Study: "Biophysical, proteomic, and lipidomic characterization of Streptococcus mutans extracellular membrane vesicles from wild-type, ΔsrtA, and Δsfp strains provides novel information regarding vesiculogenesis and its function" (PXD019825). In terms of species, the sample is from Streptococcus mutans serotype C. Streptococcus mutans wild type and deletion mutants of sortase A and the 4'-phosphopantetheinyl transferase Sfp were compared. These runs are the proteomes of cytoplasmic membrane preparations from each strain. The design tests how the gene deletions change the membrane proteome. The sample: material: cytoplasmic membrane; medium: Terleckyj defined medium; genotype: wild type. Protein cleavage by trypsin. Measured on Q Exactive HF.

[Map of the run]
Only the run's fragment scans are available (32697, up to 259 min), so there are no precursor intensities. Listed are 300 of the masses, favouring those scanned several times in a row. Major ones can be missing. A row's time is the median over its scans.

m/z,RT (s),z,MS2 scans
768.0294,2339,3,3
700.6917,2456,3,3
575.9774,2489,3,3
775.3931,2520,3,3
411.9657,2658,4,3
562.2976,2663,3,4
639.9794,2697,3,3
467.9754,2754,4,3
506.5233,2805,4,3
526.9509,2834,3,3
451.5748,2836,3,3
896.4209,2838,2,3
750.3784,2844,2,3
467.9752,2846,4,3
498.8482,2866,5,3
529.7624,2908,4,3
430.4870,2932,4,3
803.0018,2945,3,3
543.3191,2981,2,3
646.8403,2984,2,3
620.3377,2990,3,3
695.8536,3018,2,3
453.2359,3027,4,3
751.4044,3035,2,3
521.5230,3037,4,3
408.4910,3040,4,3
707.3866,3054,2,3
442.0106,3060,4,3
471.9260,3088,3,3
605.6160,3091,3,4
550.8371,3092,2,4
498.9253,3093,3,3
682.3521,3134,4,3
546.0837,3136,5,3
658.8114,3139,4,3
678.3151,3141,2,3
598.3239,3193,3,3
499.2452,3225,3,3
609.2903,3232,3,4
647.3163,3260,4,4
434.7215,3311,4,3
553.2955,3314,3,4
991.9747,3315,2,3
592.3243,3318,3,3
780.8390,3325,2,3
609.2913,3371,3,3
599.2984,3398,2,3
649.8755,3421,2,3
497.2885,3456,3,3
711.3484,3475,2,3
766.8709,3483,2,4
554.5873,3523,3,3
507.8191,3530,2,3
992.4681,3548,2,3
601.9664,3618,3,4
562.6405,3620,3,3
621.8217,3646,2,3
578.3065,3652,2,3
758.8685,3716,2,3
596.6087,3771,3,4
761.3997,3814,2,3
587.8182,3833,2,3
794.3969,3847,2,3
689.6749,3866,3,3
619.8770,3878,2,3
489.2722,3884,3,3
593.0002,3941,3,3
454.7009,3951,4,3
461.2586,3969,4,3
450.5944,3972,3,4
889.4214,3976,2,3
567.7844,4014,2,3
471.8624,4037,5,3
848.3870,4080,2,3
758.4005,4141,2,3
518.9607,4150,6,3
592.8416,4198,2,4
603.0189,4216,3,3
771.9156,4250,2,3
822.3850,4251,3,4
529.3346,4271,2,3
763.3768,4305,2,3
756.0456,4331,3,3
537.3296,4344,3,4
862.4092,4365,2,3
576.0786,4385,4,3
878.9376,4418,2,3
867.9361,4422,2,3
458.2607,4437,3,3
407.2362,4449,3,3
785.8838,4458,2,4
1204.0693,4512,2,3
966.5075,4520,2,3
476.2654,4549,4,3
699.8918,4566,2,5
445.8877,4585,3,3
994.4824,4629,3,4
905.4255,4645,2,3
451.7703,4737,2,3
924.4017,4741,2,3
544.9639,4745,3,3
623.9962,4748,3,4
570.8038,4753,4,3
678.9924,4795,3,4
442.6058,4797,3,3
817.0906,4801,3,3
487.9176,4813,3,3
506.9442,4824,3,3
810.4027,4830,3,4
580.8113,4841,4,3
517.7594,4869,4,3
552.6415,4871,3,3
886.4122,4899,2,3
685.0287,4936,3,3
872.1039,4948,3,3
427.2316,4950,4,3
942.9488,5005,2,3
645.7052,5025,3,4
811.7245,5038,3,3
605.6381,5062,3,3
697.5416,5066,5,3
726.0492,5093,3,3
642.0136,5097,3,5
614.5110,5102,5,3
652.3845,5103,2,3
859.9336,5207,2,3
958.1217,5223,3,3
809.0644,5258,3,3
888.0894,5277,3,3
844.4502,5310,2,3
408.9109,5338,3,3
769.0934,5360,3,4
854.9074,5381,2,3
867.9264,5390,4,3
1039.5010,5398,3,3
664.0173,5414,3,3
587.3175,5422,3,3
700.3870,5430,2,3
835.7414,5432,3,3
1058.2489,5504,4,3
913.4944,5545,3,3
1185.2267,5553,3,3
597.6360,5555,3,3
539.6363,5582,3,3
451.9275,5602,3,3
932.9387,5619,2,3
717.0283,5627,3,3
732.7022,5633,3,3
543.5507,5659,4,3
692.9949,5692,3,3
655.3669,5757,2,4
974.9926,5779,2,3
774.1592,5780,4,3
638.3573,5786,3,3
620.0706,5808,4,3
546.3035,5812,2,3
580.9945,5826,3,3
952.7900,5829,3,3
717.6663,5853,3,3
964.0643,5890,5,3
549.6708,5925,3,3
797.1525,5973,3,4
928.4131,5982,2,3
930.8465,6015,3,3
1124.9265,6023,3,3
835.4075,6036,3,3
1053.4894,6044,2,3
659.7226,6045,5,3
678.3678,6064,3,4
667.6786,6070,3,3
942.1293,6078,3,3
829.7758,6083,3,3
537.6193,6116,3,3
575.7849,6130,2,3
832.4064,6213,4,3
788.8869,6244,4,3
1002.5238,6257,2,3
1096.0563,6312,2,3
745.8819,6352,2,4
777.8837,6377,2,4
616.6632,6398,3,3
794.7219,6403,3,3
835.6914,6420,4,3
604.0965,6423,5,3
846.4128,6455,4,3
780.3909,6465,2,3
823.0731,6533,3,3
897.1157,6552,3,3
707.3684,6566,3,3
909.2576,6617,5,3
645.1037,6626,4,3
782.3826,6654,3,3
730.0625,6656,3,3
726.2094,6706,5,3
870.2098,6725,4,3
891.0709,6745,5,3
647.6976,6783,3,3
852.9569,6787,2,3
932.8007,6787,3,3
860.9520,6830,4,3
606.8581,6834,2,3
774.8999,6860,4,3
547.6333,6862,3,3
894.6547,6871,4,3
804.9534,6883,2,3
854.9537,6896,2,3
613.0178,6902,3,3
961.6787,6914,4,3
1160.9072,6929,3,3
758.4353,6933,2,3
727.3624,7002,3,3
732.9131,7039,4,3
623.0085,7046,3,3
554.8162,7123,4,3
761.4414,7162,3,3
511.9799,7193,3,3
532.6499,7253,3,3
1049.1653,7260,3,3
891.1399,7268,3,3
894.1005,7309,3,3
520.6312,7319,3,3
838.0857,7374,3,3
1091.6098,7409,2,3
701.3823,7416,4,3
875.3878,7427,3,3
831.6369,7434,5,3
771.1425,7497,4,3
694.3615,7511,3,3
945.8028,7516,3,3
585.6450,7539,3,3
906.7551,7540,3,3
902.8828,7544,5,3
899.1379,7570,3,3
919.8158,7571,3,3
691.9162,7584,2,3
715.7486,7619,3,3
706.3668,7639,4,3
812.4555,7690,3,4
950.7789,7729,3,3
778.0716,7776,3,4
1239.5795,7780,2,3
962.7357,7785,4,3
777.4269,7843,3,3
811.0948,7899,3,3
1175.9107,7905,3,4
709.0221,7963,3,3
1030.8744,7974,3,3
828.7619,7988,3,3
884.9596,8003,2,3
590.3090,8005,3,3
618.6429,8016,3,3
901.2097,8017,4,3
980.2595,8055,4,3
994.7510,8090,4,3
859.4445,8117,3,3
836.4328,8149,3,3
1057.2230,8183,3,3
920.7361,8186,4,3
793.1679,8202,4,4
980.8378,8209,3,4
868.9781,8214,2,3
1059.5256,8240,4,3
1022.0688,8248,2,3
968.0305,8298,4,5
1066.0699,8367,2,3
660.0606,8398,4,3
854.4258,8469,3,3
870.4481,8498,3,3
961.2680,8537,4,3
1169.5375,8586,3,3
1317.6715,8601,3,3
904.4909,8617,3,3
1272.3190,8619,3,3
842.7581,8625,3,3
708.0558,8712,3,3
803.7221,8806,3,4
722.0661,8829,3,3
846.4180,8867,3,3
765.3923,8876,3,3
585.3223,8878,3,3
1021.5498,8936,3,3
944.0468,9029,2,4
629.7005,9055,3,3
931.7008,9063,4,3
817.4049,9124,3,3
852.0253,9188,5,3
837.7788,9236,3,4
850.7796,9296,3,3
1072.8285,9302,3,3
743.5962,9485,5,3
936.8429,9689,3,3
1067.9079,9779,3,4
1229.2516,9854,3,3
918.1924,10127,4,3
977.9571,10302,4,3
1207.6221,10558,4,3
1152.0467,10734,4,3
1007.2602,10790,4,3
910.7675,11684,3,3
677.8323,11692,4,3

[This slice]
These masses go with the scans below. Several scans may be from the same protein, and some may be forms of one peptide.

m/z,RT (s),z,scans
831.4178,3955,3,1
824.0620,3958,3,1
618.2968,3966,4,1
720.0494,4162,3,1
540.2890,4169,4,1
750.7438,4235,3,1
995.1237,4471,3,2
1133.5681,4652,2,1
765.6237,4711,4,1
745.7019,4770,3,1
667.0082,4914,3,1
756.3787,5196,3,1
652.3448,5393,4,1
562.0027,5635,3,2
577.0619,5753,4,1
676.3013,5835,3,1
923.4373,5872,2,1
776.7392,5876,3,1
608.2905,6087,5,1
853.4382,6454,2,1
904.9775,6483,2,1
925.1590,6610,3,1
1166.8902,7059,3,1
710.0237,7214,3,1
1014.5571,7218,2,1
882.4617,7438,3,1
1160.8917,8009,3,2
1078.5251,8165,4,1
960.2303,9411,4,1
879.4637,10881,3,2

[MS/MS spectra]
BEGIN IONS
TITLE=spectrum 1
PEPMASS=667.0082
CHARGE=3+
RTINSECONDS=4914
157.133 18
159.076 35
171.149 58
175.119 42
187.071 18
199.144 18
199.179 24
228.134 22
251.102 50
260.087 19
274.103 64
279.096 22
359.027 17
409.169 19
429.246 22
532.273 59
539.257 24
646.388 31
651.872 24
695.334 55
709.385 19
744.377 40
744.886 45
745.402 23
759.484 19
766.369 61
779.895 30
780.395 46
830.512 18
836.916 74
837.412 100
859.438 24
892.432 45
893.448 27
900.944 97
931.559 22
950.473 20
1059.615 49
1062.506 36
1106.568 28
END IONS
Annotated peaks: 171.149 a2; 175.119 y1; 199.144 b2; 539.257 y4; 709.385 b7-NH3; 744.377 y12++; 779.895 y13++; 780.395 y6; 836.916 y14++; 837.412 y14++ M+1; 892.432 y15-NH3++; 900.944 y15++; 950.473 y16++
Candidates:
1) VVQNATLTEQLLQYSNR with a sodium ion in place of a proton (+21.982 Da); the site is not settled (confidence 90%)

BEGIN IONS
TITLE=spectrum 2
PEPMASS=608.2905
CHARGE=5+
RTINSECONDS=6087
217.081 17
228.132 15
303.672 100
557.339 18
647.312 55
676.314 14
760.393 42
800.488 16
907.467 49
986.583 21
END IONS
Annotated peaks: 228.132 IN internal; 647.312 b5; 676.314 y5; 760.393 b6; 907.467 b7
Candidates:
1) FDRIDIFINNAGFGEFKDFDHYSNR (confidence 60%)
2) something unlisted (confidence 40%)

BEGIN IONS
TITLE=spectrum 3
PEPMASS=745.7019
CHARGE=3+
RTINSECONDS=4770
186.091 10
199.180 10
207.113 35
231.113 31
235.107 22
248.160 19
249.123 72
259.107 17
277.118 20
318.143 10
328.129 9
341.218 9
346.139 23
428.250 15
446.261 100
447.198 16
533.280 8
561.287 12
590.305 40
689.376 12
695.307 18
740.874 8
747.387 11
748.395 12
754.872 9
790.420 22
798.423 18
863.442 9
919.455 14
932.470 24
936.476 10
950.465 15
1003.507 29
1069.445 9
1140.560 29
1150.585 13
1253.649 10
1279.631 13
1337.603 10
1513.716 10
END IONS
Annotated peaks: 248.160 y2; 249.123 a2; 259.107 b2-H2O; 277.118 b2; 346.139 b3-H2O; 428.250 y4-H2O; 446.261 y4; 561.287 y5; 747.387 y7; 798.423 y15++; 932.470 y9; 936.476 y17++; 1003.507 y10; 1140.560 y11; 1253.649 y12
Candidates:
1) EFSFETLQLHAGQSVDPTTK (confidence 99%)
Apparently also in the isolation window: YATVKPIRDEDGYIYDYETVGNFPR (4+), giving 235.107 b2; 533.280 y4; 590.305 y5; 689.376 y6; 790.420 y7

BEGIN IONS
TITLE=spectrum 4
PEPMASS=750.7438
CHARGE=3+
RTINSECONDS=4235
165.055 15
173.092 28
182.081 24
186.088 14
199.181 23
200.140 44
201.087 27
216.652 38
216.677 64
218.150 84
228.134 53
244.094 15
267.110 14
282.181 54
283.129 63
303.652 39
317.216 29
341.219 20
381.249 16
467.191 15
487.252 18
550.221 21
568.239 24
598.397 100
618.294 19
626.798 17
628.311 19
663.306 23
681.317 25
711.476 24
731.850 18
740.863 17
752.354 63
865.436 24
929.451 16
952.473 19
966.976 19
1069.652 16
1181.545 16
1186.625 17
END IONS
Annotated peaks: 173.092 a2; 186.088 GQ internal; 200.140 y2-H2O; 201.087 b2; 218.150 y2; 267.110 EH internal; 282.181 IPA internal; 317.216 y3; 381.249 PAIV internal; 467.191 b4; 550.221 b5-H2O; 568.239 b5; 598.397 y6; 663.306 b6-H2O; 681.317 b6; 711.476 y7; 752.354 b7; 865.436 b8; 1069.652 y10; 1181.545 b11
Candidates:
1) AEEHTIALGQMTEKIPAIVAK (confidence 99%)

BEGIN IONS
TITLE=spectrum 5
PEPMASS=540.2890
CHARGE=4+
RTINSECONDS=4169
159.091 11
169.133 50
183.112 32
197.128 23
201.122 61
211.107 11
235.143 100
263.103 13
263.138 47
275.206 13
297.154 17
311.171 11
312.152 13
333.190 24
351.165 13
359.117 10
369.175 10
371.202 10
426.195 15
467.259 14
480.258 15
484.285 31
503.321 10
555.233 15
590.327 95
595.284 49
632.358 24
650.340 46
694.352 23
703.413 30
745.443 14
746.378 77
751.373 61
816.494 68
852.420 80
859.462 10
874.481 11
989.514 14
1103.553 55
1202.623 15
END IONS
Annotated peaks: 275.206 y2; 311.171 PVN internal; 359.117 NDE internal; 371.202 b3; 426.195 PVND internal; 467.259 b4-NH3; 484.285 b4; 503.321 y4; 632.358 y5; 650.340 y11++; 745.443 y6; 746.378 b6; 859.462 b7; 874.481 y7; 989.514 y8; 1103.553 y9; 1202.623 y10
Candidates:
1) KQNLFDLPVNDEIEEVKK (confidence 99%)
Apparently also in the isolation window: EVTGVDFWK (2+), giving 333.190 y2; 480.258 y3; 595.284 y4; 694.352 y5; 751.373 y6; 852.420 y7

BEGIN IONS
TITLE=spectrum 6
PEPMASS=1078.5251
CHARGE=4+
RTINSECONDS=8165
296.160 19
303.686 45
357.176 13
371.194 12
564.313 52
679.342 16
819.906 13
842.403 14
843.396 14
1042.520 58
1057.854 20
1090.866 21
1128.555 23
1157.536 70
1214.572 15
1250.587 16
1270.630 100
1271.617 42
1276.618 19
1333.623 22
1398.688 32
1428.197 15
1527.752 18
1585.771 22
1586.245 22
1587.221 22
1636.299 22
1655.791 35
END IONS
Annotated peaks: 296.160 b3-H2O; 357.176 NEL internal; 371.194 b4; 564.313 y4; 679.342 y5; 819.906 y13-NH3++; 842.403 y6; 1042.520 y8; 1157.536 y9; 1214.572 y20++; 1270.630 y10; 1428.197 y24++; 1527.752 y12; 1585.771 y27++
Candidates:
1) EAIGNNSNELVSLDLDKAESENEAIQEKIDSLYDIFER (confidence 90%)

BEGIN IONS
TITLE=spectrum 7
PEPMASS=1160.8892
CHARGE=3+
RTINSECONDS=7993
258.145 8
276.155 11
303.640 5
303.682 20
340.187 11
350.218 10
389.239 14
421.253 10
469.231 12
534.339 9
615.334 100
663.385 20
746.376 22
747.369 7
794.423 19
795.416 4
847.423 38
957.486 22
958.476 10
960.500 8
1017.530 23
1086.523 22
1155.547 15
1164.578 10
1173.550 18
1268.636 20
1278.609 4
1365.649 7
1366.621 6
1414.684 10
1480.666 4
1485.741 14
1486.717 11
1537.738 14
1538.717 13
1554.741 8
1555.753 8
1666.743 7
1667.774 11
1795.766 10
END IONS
Annotated peaks: 258.145 y2-H2O; 276.155 y2; 340.187 PEI internal; 350.218 b3; 389.239 y3; 421.253 b4; 469.231 PEIE internal; 534.339 b5; 615.334 y5; 663.385 b6; 746.376 y6; 794.423 b7; 847.423 y7; 957.486 b8; 960.500 y8; 1017.530 y9; 1086.523 b9; 1155.547 b10-H2O; 1164.578 y10; 1173.550 b10; 1268.636 b11-H2O; 1365.649 y12; 1414.684 b12; 1485.741 b13; 1537.738 y14; 1554.741 b14-H2O; 1555.753 b14-NH3; 1666.743 y15; 1667.774 b30++
Candidates:
1) VLHALEMYESLQASIEEGDSNFGITMPEIEK (confidence 99%)

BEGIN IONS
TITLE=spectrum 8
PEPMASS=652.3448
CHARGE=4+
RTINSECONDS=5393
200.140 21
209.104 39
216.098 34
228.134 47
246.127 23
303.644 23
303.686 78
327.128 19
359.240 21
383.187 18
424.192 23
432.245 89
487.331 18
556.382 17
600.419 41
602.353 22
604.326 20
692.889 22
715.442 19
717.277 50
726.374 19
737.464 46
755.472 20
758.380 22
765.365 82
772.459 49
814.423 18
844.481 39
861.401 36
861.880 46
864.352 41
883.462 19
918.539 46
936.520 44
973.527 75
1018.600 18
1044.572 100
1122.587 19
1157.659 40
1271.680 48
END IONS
Annotated peaks: 209.104 b2; 359.240 y3; 383.187 b7++; 424.192 b4; 487.331 y4; 600.419 y5; 692.889 y12++; 715.442 y6; 765.365 b7; 844.481 y7; 973.527 y8; 1044.572 y9; 1157.659 y10; 1271.680 y11
Candidates:
1) AHSQINNIESQLNLAEEDIKAIR (confidence 99%)

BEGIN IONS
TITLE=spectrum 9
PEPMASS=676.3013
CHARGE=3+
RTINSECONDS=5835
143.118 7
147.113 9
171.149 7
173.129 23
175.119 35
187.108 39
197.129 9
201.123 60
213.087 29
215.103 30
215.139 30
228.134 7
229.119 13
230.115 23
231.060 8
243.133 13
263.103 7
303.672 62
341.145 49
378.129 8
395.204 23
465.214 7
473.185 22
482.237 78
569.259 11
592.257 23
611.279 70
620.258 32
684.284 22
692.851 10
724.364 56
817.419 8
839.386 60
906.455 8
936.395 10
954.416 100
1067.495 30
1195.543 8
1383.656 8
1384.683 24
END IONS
Annotated peaks: 175.119 y1; 201.123 LD-CO internal; 213.087 PD internal; 215.139 a2; 229.119 LD internal; 231.060 DD internal; 243.133 b2; 263.103 DF internal; 341.145 PDQ internal; 378.129 DDF internal; 395.204 y3; 465.214 y4-NH3; 473.185 b4; 482.237 y4; 569.259 PDQLD internal; 592.257 a5; 611.279 y5; 620.258 b5; 684.284 PDQLDD internal; 724.364 y6; 839.386 y7; 936.395 y8-H2O; 954.416 y8; 1067.495 y9; 1195.543 y10
Candidates:
1) LEDDFPDQLDDLESGYR (confidence 99%)

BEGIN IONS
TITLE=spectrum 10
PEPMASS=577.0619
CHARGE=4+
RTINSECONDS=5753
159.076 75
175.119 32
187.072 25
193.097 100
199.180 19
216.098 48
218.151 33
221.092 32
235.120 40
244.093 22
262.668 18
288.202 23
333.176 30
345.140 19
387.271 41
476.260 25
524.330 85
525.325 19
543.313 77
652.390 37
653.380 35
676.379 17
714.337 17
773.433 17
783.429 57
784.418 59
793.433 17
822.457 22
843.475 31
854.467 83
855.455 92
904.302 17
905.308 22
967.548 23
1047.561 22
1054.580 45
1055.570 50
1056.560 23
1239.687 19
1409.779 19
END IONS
Annotated peaks: none made
Candidates: no reliable match
Part of the spectrum fits: TGGEFGLPHGLAISIAMQHVIR (4+), giving 159.076 b2; 175.119 y1; 216.098 b3; 288.202 y2; 345.140 b4; 387.271 y3; 524.330 y4; 652.390 y5; 783.429 y6; 854.467 y7; 967.548 y8; 1054.580 y9

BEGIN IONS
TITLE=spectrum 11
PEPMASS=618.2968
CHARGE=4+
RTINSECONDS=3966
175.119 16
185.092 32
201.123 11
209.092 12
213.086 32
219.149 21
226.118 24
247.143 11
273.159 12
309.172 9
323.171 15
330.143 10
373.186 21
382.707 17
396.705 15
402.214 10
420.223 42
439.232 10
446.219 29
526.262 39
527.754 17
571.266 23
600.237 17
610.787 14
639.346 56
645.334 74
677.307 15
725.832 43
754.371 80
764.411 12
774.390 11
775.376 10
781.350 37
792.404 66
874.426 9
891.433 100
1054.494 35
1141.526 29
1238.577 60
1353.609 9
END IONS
Annotated peaks: 175.119 y1; 185.092 PS internal; 201.123 IS internal; 213.086 PD internal; 219.149 FV-CO internal; 226.118 PQ internal; 247.143 FV internal; 273.159 b3; 323.171 b6++; 373.186 FPQ internal; 396.705 b7++; 402.214 b4-H2O; 420.223 b4; 439.232 y3; 446.219 y7++; 526.262 y4; 527.754 y8++; 571.266 y9++; 600.237 PSYHD internal; 610.787 y10-H2O++; 639.346 y5; 645.334 b6; 677.307 y11++; 725.832 y12++; 754.371 y6; 764.411 a7; 774.390 b7-H2O; 775.376 b7-NH3; 781.350 y13-H2O++; 792.404 b7; 891.433 y7; 1054.494 y8; 1141.526 y9; 1238.577 y10; 1353.609 y11
Candidates:
1) SGKFPQFVEPDPSYHDISYTR (confidence 99%)

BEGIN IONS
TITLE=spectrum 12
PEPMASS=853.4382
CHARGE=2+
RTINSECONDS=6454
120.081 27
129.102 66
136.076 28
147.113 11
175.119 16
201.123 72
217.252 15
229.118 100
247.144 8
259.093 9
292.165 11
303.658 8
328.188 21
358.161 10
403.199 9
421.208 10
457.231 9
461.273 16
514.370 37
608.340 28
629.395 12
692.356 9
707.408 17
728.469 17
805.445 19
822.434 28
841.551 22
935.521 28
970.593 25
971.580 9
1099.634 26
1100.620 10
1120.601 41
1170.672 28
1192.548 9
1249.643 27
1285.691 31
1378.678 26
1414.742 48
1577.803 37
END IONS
Annotated peaks: 120.081 imm. F; 129.102 y1-H2O; 147.113 y1; 201.123 a2; 229.118 b2; 247.144 VF internal; 259.093 EE internal; 328.188 b3; 358.161 VEE internal; 457.231 b4; 461.273 y4; 608.340 y5; 707.408 y6; 822.434 y7; 935.521 y8; 1120.601 y10; 1249.643 y11; 1378.678 y12
Candidates:
1) DLVEEGQLDVFNSLK (confidence 99%)

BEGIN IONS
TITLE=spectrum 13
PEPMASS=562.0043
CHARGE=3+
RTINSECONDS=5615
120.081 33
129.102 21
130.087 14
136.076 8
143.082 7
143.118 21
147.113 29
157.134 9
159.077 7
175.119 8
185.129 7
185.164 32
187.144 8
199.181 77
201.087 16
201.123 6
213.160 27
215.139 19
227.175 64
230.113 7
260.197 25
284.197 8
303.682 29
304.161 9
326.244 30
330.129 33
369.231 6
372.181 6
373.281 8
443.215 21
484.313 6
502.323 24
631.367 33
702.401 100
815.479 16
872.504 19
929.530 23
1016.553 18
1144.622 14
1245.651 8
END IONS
Annotated peaks: 129.102 y1-H2O; 130.087 y1-NH3; 147.113 y1; 157.134 LA-CO internal; 159.077 TG internal; 185.129 LA internal; 185.164 IV-CO internal; 187.144 y3++; 199.181 a2; 201.087 AE internal; 213.160 IV internal; 215.139 IT internal; 227.175 b2; 230.113 TGA internal; 260.197 y2; 326.244 b3; 330.129 AEE internal; 373.281 y3; 443.215 LAEE internal; 484.313 y4-H2O; 502.323 y4; 631.367 y5; 702.401 y6; 815.479 y7; 872.504 y8; 929.530 y9; 1016.553 y10; 1144.622 y12
Candidates:
1) IIVITGASGGLAEEIIK (confidence 90%)

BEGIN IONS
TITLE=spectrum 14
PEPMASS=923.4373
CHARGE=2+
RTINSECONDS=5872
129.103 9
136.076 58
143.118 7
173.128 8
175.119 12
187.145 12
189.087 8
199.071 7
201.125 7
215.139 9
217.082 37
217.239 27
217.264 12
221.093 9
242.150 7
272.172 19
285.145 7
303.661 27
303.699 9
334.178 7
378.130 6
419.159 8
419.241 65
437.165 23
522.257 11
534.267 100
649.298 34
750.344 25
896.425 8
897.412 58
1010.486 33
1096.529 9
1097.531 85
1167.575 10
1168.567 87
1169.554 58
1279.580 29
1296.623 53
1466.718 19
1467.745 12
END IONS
Annotated peaks: none made
Candidates: no peptide assigned

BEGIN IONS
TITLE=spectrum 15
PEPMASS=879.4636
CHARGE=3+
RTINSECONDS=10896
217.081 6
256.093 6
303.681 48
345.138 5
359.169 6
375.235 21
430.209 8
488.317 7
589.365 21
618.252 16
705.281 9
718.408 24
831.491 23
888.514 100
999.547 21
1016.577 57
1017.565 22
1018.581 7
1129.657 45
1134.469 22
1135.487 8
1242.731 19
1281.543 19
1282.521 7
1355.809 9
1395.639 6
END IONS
Annotated peaks: 217.081 b2; 256.093 b3-H2O; 345.138 b4; 359.169 PFN internal; 375.235 y3; 430.209 PFNA internal; 488.317 y4; 589.365 y5; 618.252 b6; 705.281 b7; 718.408 y6; 831.491 y7; 888.514 y8; 999.547 y9-NH3; 1016.577 y9; 1129.657 y10; 1134.469 b11; 1242.731 y11; 1281.543 b12; 1355.809 y12
Candidates:
1) DTGAC(+57.02)LSPFNAFLLLQGLETLSLR (confidence 99%)

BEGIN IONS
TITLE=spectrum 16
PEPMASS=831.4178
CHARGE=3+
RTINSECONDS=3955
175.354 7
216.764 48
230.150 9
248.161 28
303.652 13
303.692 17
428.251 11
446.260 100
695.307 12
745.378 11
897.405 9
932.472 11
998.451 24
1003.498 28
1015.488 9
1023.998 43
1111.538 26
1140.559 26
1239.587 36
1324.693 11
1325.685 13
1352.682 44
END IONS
Against scan 3, this peptide measures about 257.15 Da heavier. Shared peaks include that scan's y2, y4, y9, y10 and y11.
Annotated peaks: 230.150 y2-H2O; 248.161 y2; 428.251 y4-H2O; 446.260 y4; 745.378 b12++; 897.405 b7; 932.472 y9; 998.451 b8; 1003.498 y10; 1015.488 b18-NH3++; 1023.998 b18++; 1111.538 b9; 1140.559 y11; 1239.587 b10; 1324.693 a11; 1325.685 a11 M+1; 1352.682 b11
Candidates:
1) TREFSFETLQLHAGQSVDPTTK (confidence 90%)

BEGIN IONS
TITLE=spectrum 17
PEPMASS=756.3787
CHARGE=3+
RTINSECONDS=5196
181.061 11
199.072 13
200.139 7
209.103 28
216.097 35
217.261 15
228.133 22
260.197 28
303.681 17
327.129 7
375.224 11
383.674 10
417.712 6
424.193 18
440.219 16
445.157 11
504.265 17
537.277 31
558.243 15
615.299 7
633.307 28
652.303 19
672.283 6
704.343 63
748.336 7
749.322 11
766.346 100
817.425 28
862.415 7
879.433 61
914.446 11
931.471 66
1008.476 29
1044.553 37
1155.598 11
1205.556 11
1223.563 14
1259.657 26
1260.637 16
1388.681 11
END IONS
Annotated peaks: 200.139 NI-CO internal; 209.103 b2; 216.097 SQ internal; 228.133 NI internal; 260.197 y2; 375.224 y3; 383.674 b7++; 424.193 b4; 440.219 b8++; 445.157 AEED internal; 504.265 y4; 537.277 b5; 615.299 y5-H2O; 633.307 y5; 652.303 b6; 704.343 y6; 748.336 b7-H2O; 749.322 b7-NH3; 766.346 b7; 817.425 y7; 879.433 b8; 914.446 y8-NH3; 931.471 y8; 1008.476 b9; 1044.553 y9; 1155.598 y10-NH3; 1205.556 b11-H2O; 1223.563 b11; 1259.657 y11; 1388.681 y12
Candidates:
1) AHSQIN(+0.98)NIESQLNLAEEDIK (confidence 95%)

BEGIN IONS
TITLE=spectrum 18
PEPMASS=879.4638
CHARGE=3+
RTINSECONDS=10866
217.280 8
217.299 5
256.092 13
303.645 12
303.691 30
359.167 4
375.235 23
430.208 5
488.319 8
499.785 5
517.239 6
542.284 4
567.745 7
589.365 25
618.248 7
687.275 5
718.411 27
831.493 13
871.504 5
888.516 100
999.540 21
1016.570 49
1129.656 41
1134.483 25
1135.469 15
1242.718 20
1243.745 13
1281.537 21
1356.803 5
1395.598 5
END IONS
The same precursor as scan 15. Shared peaks include scan 15's y3, y4, y5, y6, y7, y8, y9 and y10.
Annotated peaks: 256.092 b3-H2O; 375.235 y3; 430.208 PFNA internal; 488.319 y4; 499.785 y9-H2O++; 589.365 y5; 618.248 b6; 687.275 b7-H2O; 718.411 y6; 831.493 y7; 888.516 y8; 999.540 y9-NH3; 1016.570 y9; 1129.656 y10; 1134.483 b11; 1281.537 b12
Candidates:
1) DTGAC(+57.02)LSPFNAFLLLQGLETLSLR (confidence 99%)

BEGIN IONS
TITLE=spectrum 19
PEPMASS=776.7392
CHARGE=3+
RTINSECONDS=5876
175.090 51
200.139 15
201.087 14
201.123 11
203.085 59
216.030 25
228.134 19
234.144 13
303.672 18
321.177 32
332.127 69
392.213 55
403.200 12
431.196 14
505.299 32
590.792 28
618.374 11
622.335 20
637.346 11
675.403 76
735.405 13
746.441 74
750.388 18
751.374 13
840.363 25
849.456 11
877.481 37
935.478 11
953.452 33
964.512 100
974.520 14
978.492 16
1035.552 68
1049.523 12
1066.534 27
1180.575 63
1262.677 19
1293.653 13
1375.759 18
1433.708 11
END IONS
Annotated peaks: 175.090 a2; 200.139 VQ-CO internal; 201.087 AE internal; 203.085 b2; 228.134 VQ internal; 234.144 y2; 321.177 y3; 332.127 b3; 392.213 y4; 403.200 a4; 431.196 b4; 505.299 y5; 590.792 b11++; 675.403 y7; 746.441 y8; 840.363 b8; 877.481 y9; 953.452 b9; 964.512 y10; 1035.552 y11; 1066.534 b10; 1180.575 b11; 1262.677 y13; 1293.653 b12; 1375.759 y14; 1433.708 b14-H2O
Candidates:
1) MAEVQSGHIINIASMAGLIASSK (confidence 99%)

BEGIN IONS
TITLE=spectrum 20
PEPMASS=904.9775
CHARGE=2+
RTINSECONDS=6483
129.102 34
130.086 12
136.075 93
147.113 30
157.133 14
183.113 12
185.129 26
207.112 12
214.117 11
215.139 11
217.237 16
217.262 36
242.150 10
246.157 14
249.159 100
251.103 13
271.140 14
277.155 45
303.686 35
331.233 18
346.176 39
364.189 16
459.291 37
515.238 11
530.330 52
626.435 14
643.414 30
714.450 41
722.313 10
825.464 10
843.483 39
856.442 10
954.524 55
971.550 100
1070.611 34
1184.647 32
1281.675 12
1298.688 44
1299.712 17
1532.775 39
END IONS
Annotated peaks: 129.102 y1-H2O; 130.086 y1-NH3; 136.075 imm. Y; 147.113 y1; 157.133 AL-CO internal; 185.129 AL internal; 214.117 NV internal; 249.159 a2; 251.103 YS internal; 271.140 AQA internal; 277.155 b2; 331.233 y3; 346.176 b3-H2O; 364.189 b3; 459.291 y4; 530.330 y5; 643.414 y6; 714.450 y7; 722.313 b6-NH3; 843.483 y8; 954.524 y9-NH3; 971.550 y9; 1070.611 y10; 1184.647 y11; 1281.675 y12-NH3; 1298.688 y12
Candidates:
1) IYSFNNVQEALAQAIK (confidence 99%)

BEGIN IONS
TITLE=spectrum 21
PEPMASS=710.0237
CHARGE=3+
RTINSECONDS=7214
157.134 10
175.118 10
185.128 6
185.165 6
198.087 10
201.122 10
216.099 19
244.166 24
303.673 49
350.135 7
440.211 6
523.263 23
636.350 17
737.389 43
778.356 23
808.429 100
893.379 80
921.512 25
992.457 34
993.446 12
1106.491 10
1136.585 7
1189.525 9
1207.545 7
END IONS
Annotated peaks: 157.134 LA-CO internal; 175.118 y1; 185.128 LA internal; 198.087 NT-H2O internal; 201.122 a2; 216.099 NT internal; 523.263 y4; 636.350 y5; 737.389 y6; 778.356 b6; 808.429 y7; 893.379 b7; 921.512 y8; 992.457 b8; 1106.491 b9; 1136.585 y10; 1189.525 b10-H2O; 1207.545 b10
Candidates:
1) DIRDMFDVNTLATINFSR (confidence 99%)

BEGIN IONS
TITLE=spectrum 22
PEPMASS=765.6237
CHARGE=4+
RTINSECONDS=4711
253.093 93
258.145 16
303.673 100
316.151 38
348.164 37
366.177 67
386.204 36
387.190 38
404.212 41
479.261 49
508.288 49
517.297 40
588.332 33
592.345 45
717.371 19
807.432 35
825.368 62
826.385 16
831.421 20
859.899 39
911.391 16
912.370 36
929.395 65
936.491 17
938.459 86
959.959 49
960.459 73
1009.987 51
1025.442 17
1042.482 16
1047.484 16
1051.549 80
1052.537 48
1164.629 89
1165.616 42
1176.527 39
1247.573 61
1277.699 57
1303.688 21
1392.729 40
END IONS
Annotated peaks: 258.145 y2-H2O; 316.151 SLD internal; 386.204 y3-H2O; 387.190 y3-NH3; 404.212 y3; 517.297 y4; 588.332 y5; 717.371 y6; 831.421 y7; 859.899 y15++; 911.391 b9-H2O; 912.370 b9-NH3; 929.395 b9; 959.959 y17++; 960.459 y8; 1025.442 b10-NH3; 1042.482 b10; 1047.484 y9; 1176.527 y10; 1247.573 y11
Candidates:
1) EAIGNNSNELVSLDLDKAESENEAIQEK (confidence 90%)
Apparently also in the isolation window: HDILILSDDIYGR (2+), giving 253.093 b2; 366.177 b3; 479.261 b4; 508.288 y4; 592.345 b5; 825.368 y7; 938.459 y8; 1277.699 y11; 1392.729 y12

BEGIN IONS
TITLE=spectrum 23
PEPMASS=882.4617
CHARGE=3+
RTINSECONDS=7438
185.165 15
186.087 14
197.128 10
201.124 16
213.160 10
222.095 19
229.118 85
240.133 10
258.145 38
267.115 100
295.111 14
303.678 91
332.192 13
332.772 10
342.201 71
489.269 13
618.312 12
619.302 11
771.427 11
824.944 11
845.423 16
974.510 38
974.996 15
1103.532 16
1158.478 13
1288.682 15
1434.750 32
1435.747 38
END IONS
Annotated peaks: 201.124 a2; 229.118 b2; 258.145 y2-H2O; 342.201 b3; 489.269 y4; 618.312 y5; 824.944 y14++; 845.423 y7; 1434.750 y12; 1435.747 y12 M+1
Candidates:
1) LDLVEEGQLDVFNSLKNIENVEK (confidence 90%)

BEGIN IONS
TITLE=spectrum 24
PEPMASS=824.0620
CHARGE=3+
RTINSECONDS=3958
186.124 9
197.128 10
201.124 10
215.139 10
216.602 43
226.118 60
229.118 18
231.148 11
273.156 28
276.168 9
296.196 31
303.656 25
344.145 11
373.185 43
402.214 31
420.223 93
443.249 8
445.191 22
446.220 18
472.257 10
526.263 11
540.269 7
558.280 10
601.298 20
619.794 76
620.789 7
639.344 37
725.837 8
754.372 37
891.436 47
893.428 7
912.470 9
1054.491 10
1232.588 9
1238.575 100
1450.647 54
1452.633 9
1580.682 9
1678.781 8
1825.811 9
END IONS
The same neutral mass as scan 11, at another charge and at about the same time. Shared peaks include that scan's y4, y5, y6, y7, y7++, y8, y10 and y12++.
Annotated peaks: 186.124 GK internal; 201.124 IS internal; 226.118 PQ internal; 229.118 VE internal; 273.156 b3; 276.168 y2; 373.185 FPQ internal; 402.214 b4-H2O; 420.223 b4; 446.220 y7++; 472.257 PQFV internal; 526.263 y4; 601.298 PQFVE internal; 619.794 y10++; 639.344 y5; 725.837 y12++; 754.372 y6; 891.436 y7; 1054.491 y8; 1232.588 b11; 1238.575 y10; 1450.647 y12; 1678.781 y14; 1825.811 y15
Candidates:
1) SGKFPQFVEPDPSYHDISYTR (confidence 99%)

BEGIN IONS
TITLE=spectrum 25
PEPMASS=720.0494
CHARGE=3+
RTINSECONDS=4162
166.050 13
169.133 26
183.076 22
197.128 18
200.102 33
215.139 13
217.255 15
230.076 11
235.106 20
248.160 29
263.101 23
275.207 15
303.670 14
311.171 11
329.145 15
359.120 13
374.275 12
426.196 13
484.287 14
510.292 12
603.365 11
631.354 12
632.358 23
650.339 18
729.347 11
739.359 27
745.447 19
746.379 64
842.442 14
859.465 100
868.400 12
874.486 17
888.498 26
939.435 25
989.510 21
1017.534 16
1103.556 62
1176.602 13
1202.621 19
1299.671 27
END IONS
The same neutral mass as scan 5, in a different charge state and at about the same time. Recurring here: scan 5's y2, y5, y6, y7, y8, y9, y10 and y11++.
Annotated peaks: 169.133 PV-CO internal; 197.128 PV internal; 230.076 ND internal; 235.106 FD-CO internal; 263.101 FD internal; 275.207 y2; 311.171 PVN internal; 329.145 VND internal; 359.120 NDE internal; 374.275 y3; 426.196 PVND internal; 484.287 b4; 631.354 b5; 632.358 y5; 650.339 y11++; 729.347 b6-NH3; 745.447 y6; 746.379 b6; 842.442 b7-NH3; 859.465 b7; 874.486 y7; 989.510 y8; 1103.556 y9; 1202.621 y10; 1299.671 y11
Candidates:
1) KQNLFDLPVNDEIEEVKK (confidence 99%)

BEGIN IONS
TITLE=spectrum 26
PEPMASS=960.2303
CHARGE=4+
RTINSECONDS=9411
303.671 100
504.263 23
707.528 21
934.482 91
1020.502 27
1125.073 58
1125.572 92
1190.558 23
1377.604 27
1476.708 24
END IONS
Annotated peaks: 504.263 y4; 934.482 y8; 1125.073 y19++; 1125.572 y19++ M+1; 1377.604 b12; 1476.708 b13
Candidates:
1) DFNEEIASVEKDVLPIIENFDTQEKPFSVLEDK (confidence 60%)
2) something unlisted (confidence 40%)

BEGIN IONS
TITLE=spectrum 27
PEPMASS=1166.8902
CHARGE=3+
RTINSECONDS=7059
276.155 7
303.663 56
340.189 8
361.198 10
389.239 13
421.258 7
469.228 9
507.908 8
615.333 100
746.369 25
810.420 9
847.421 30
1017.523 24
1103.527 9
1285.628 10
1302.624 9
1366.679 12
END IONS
Annotated peaks: 276.155 y2; 340.189 PEI internal; 389.239 y3; 421.258 b4; 469.228 PEIE internal; 615.333 y5; 746.369 y6; 810.420 b7; 847.421 y7; 1017.523 y9; 1302.624 b11
Candidates:
1) VLHALEM(+15.99)YESLQASIEEGDSNFGITMPEIEK selected as M+2 (confidence 85%)
2) something unlisted (confidence 15%)

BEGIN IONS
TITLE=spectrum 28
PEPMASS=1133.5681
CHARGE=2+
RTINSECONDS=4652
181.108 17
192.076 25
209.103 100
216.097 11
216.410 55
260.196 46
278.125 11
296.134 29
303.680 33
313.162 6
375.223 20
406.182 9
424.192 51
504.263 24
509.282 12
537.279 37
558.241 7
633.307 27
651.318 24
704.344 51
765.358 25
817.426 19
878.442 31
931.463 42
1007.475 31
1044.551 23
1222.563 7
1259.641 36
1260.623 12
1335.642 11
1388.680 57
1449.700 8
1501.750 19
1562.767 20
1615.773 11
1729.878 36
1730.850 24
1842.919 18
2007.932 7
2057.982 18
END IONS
Against scan 17, this peptide measures about 0.99 Da lighter. The peaks in common include scan 17's y4, y5, y6, y7, y8, y9, y11 and y12. Shifted by that mass: that scan's b6 to 651.318, b7 to 765.358, b8 to 878.442, b9 to 1007.475, b11 to 1222.563.
Annotated peaks: 181.108 a2; 209.103 b2; 216.097 SQ internal; 260.196 y2; 278.125 b3-H2O; 296.134 b3; 375.223 y3; 406.182 b4-H2O; 424.192 b4; 504.263 y4; 509.282 a5; 537.279 b5; 633.307 y5; 651.318 b6; 704.344 y6; 765.358 b7; 817.426 y7; 878.442 b8; 931.463 y8; 1007.475 b9; 1044.551 y9; 1222.563 b11; 1259.641 y11; 1335.642 b12; 1388.680 y12; 1449.700 b13; 1501.750 y13; 1562.767 b14; 1842.919 y16
Candidates:
1) AHSQINNIESQLNLAEEDIK (confidence 99%)

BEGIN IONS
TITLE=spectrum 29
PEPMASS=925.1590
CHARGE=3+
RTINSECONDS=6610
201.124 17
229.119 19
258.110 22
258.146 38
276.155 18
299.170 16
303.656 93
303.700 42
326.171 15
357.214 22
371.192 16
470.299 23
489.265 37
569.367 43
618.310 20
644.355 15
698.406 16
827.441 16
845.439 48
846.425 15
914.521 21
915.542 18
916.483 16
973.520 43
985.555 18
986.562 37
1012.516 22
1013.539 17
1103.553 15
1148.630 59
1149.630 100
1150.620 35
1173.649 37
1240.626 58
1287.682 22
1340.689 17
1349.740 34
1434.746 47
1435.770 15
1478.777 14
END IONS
Relative to scan 23, the neutral mass is about 128.09 Da heavier. The peaks in common include scan 23's y4, y5, y7 and y12. Moved by the same mass: that scan's b2 to 357.214 (b3 here), b3 to 470.299 (b4 here).
Annotated peaks: 201.124 SL internal; 229.119 LD internal; 258.146 y2-H2O; 276.155 y2; 299.170 GQL internal; 357.214 b3; 470.299 b4; 489.265 y4; 569.367 b5; 618.310 y5; 644.355 y11++; 698.406 b6; 827.441 b7; 845.439 y7; 973.520 y8; 1012.516 b9; 1013.539 b18-NH3++; 1173.649 y10; 1240.626 b11; 1287.682 y11; 1434.746 y12
Candidates:
1) KLDLVEEGQLDVFNSLKNIENVEK (confidence 99%)

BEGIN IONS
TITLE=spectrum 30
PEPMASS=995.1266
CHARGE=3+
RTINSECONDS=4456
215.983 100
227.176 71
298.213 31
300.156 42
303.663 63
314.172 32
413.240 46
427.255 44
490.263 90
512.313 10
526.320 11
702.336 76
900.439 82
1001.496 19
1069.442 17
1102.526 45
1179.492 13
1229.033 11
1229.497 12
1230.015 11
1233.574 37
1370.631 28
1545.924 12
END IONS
Annotated peaks: none made
Candidates: unassigned

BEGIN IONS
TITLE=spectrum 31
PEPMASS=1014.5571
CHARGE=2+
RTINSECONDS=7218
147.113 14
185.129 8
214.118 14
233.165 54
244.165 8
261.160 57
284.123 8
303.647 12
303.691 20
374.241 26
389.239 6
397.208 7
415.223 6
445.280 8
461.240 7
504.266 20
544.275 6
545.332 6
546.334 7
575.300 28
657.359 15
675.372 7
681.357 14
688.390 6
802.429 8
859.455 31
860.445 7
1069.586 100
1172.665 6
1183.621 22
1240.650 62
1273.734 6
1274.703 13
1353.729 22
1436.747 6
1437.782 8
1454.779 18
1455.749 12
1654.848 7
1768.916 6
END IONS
Annotated peaks: 147.113 y1; 185.129 IA internal; 233.165 a2; 261.160 b2; 374.241 b3; 389.239 y3; 445.280 b4; 504.266 y4; 575.300 y5; 657.359 b6-H2O; 675.372 b6; 688.390 y6; 802.429 y7; 859.455 y8; 1069.586 y10; 1183.621 y11; 1240.650 y12; 1353.729 y13; 1454.779 y14; 1654.848 y16
Candidates:
1) FIIAETLGNPLGNIADLEK (confidence 99%)

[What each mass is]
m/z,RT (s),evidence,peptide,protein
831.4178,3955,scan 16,TREFSFETLQLHAGQSVDPTTK,cysD
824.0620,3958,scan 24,SGKFPQFVEPDPSYHDISYTR,cysD
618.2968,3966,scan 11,SGKFPQFVEPDPSYHDISYTR,cysD
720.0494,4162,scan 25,KQNLFDLPVNDEIEEVKK,ezrA
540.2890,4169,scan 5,KQNLFDLPVNDEIEEVKK,ezrA
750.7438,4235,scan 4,AEEHTIALGQMTEKIPAIVAK,ezrA
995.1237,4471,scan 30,no label,-
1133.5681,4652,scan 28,AHSQINNIESQLNLAEEDIK,ezrA
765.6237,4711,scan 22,EAIGNNSNELVSLDLDKAESENEAIQEK,ezrA
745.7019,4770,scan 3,EFSFETLQLHAGQSVDPTTK,cysD
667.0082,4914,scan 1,"VVQNATLTEQLLQYSNR and a sodium ion in place of a proton (+21.982 Da), position not fixed by the fragments",ezrA
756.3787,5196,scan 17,AHSQIN(+0.98)NIESQLNLAEEDIK,ezrA
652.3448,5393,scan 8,AHSQINNIESQLNLAEEDIKAIR,ezrA
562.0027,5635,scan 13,IIVITGASGGLAEEIIK,SDR family oxidoreductase (A0AAX1K2Z7)
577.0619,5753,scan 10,no label,-
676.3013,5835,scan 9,LEDDFPDQLDDLESGYR,ezrA
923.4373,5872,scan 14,no label,-
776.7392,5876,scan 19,MAEVQSGHIINIASMAGLIASSK,SDR family oxidoreductase (A0AAX1K2Z7)
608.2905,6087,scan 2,FDRIDIFINNAGFGEFKDFDHYSNR (uncertain),"SDR family oxidoreductase (A0AAX1K2Z7), if the peptide is right"
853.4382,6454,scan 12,DLVEEGQLDVFNSLK,ezrA
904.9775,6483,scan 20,IYSFNNVQEALAQAIK,Oxidoreductase (Q8DUZ7)
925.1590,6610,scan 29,KLDLVEEGQLDVFNSLKNIENVEK,ezrA
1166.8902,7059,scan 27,VLHALEM(+15.99)YESLQASIEEGDSNFGITMPEIEK selected as M+2,ezrA
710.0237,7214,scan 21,DIRDMFDVNTLATINFSR,SDR family oxidoreductase (A0AAX1K2Z7)
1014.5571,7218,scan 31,FIIAETLGNPLGNIADLEK,cysD
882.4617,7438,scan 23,LDLVEEGQLDVFNSLKNIENVEK,ezrA
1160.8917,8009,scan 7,VLHALEMYESLQASIEEGDSNFGITMPEIEK,ezrA
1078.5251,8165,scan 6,EAIGNNSNELVSLDLDKAESENEAIQEKIDSLYDIFER,ezrA
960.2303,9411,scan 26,DFNEEIASVEKDVLPIIENFDTQEKPFSVLEDK (uncertain),"ezrA, if the peptide is right"
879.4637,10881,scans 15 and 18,DTGAC(+57.02)LSPFNAFLLLQGLETLSLR,cysD

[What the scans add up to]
- Scans 1, 4, 5, 6, 7, 8, 9, 12, 17, 22, 23, 25, 27, 28 and 29: 12 peptides of Septation ring formation regulator EzrA (ezrA, Q8DTQ3). These scans cover residues 41-58, 106-128, 145-175, 206-243, 266-303, 394-417 and 498-514 of its 574 residues. Scan 26 may belong here too.
- Scans 3, 11, 15, 16, 18, 24 and 31: 5 peptides of O-acetylhomoserine sulfhydrylase (cysD, Q8DTY7). These scans cover residues 13-34, 161-179, 243-263 and 281-304 of its 437 residues.
- Scans 13, 19 and 21: 3 peptides of SDR family oxidoreductase (IGS65_001305, A0AAX1K2Z7). These scans cover residues 5-21, 98-115 and 121-143 of its 254 residues. Scan 2 may belong here too.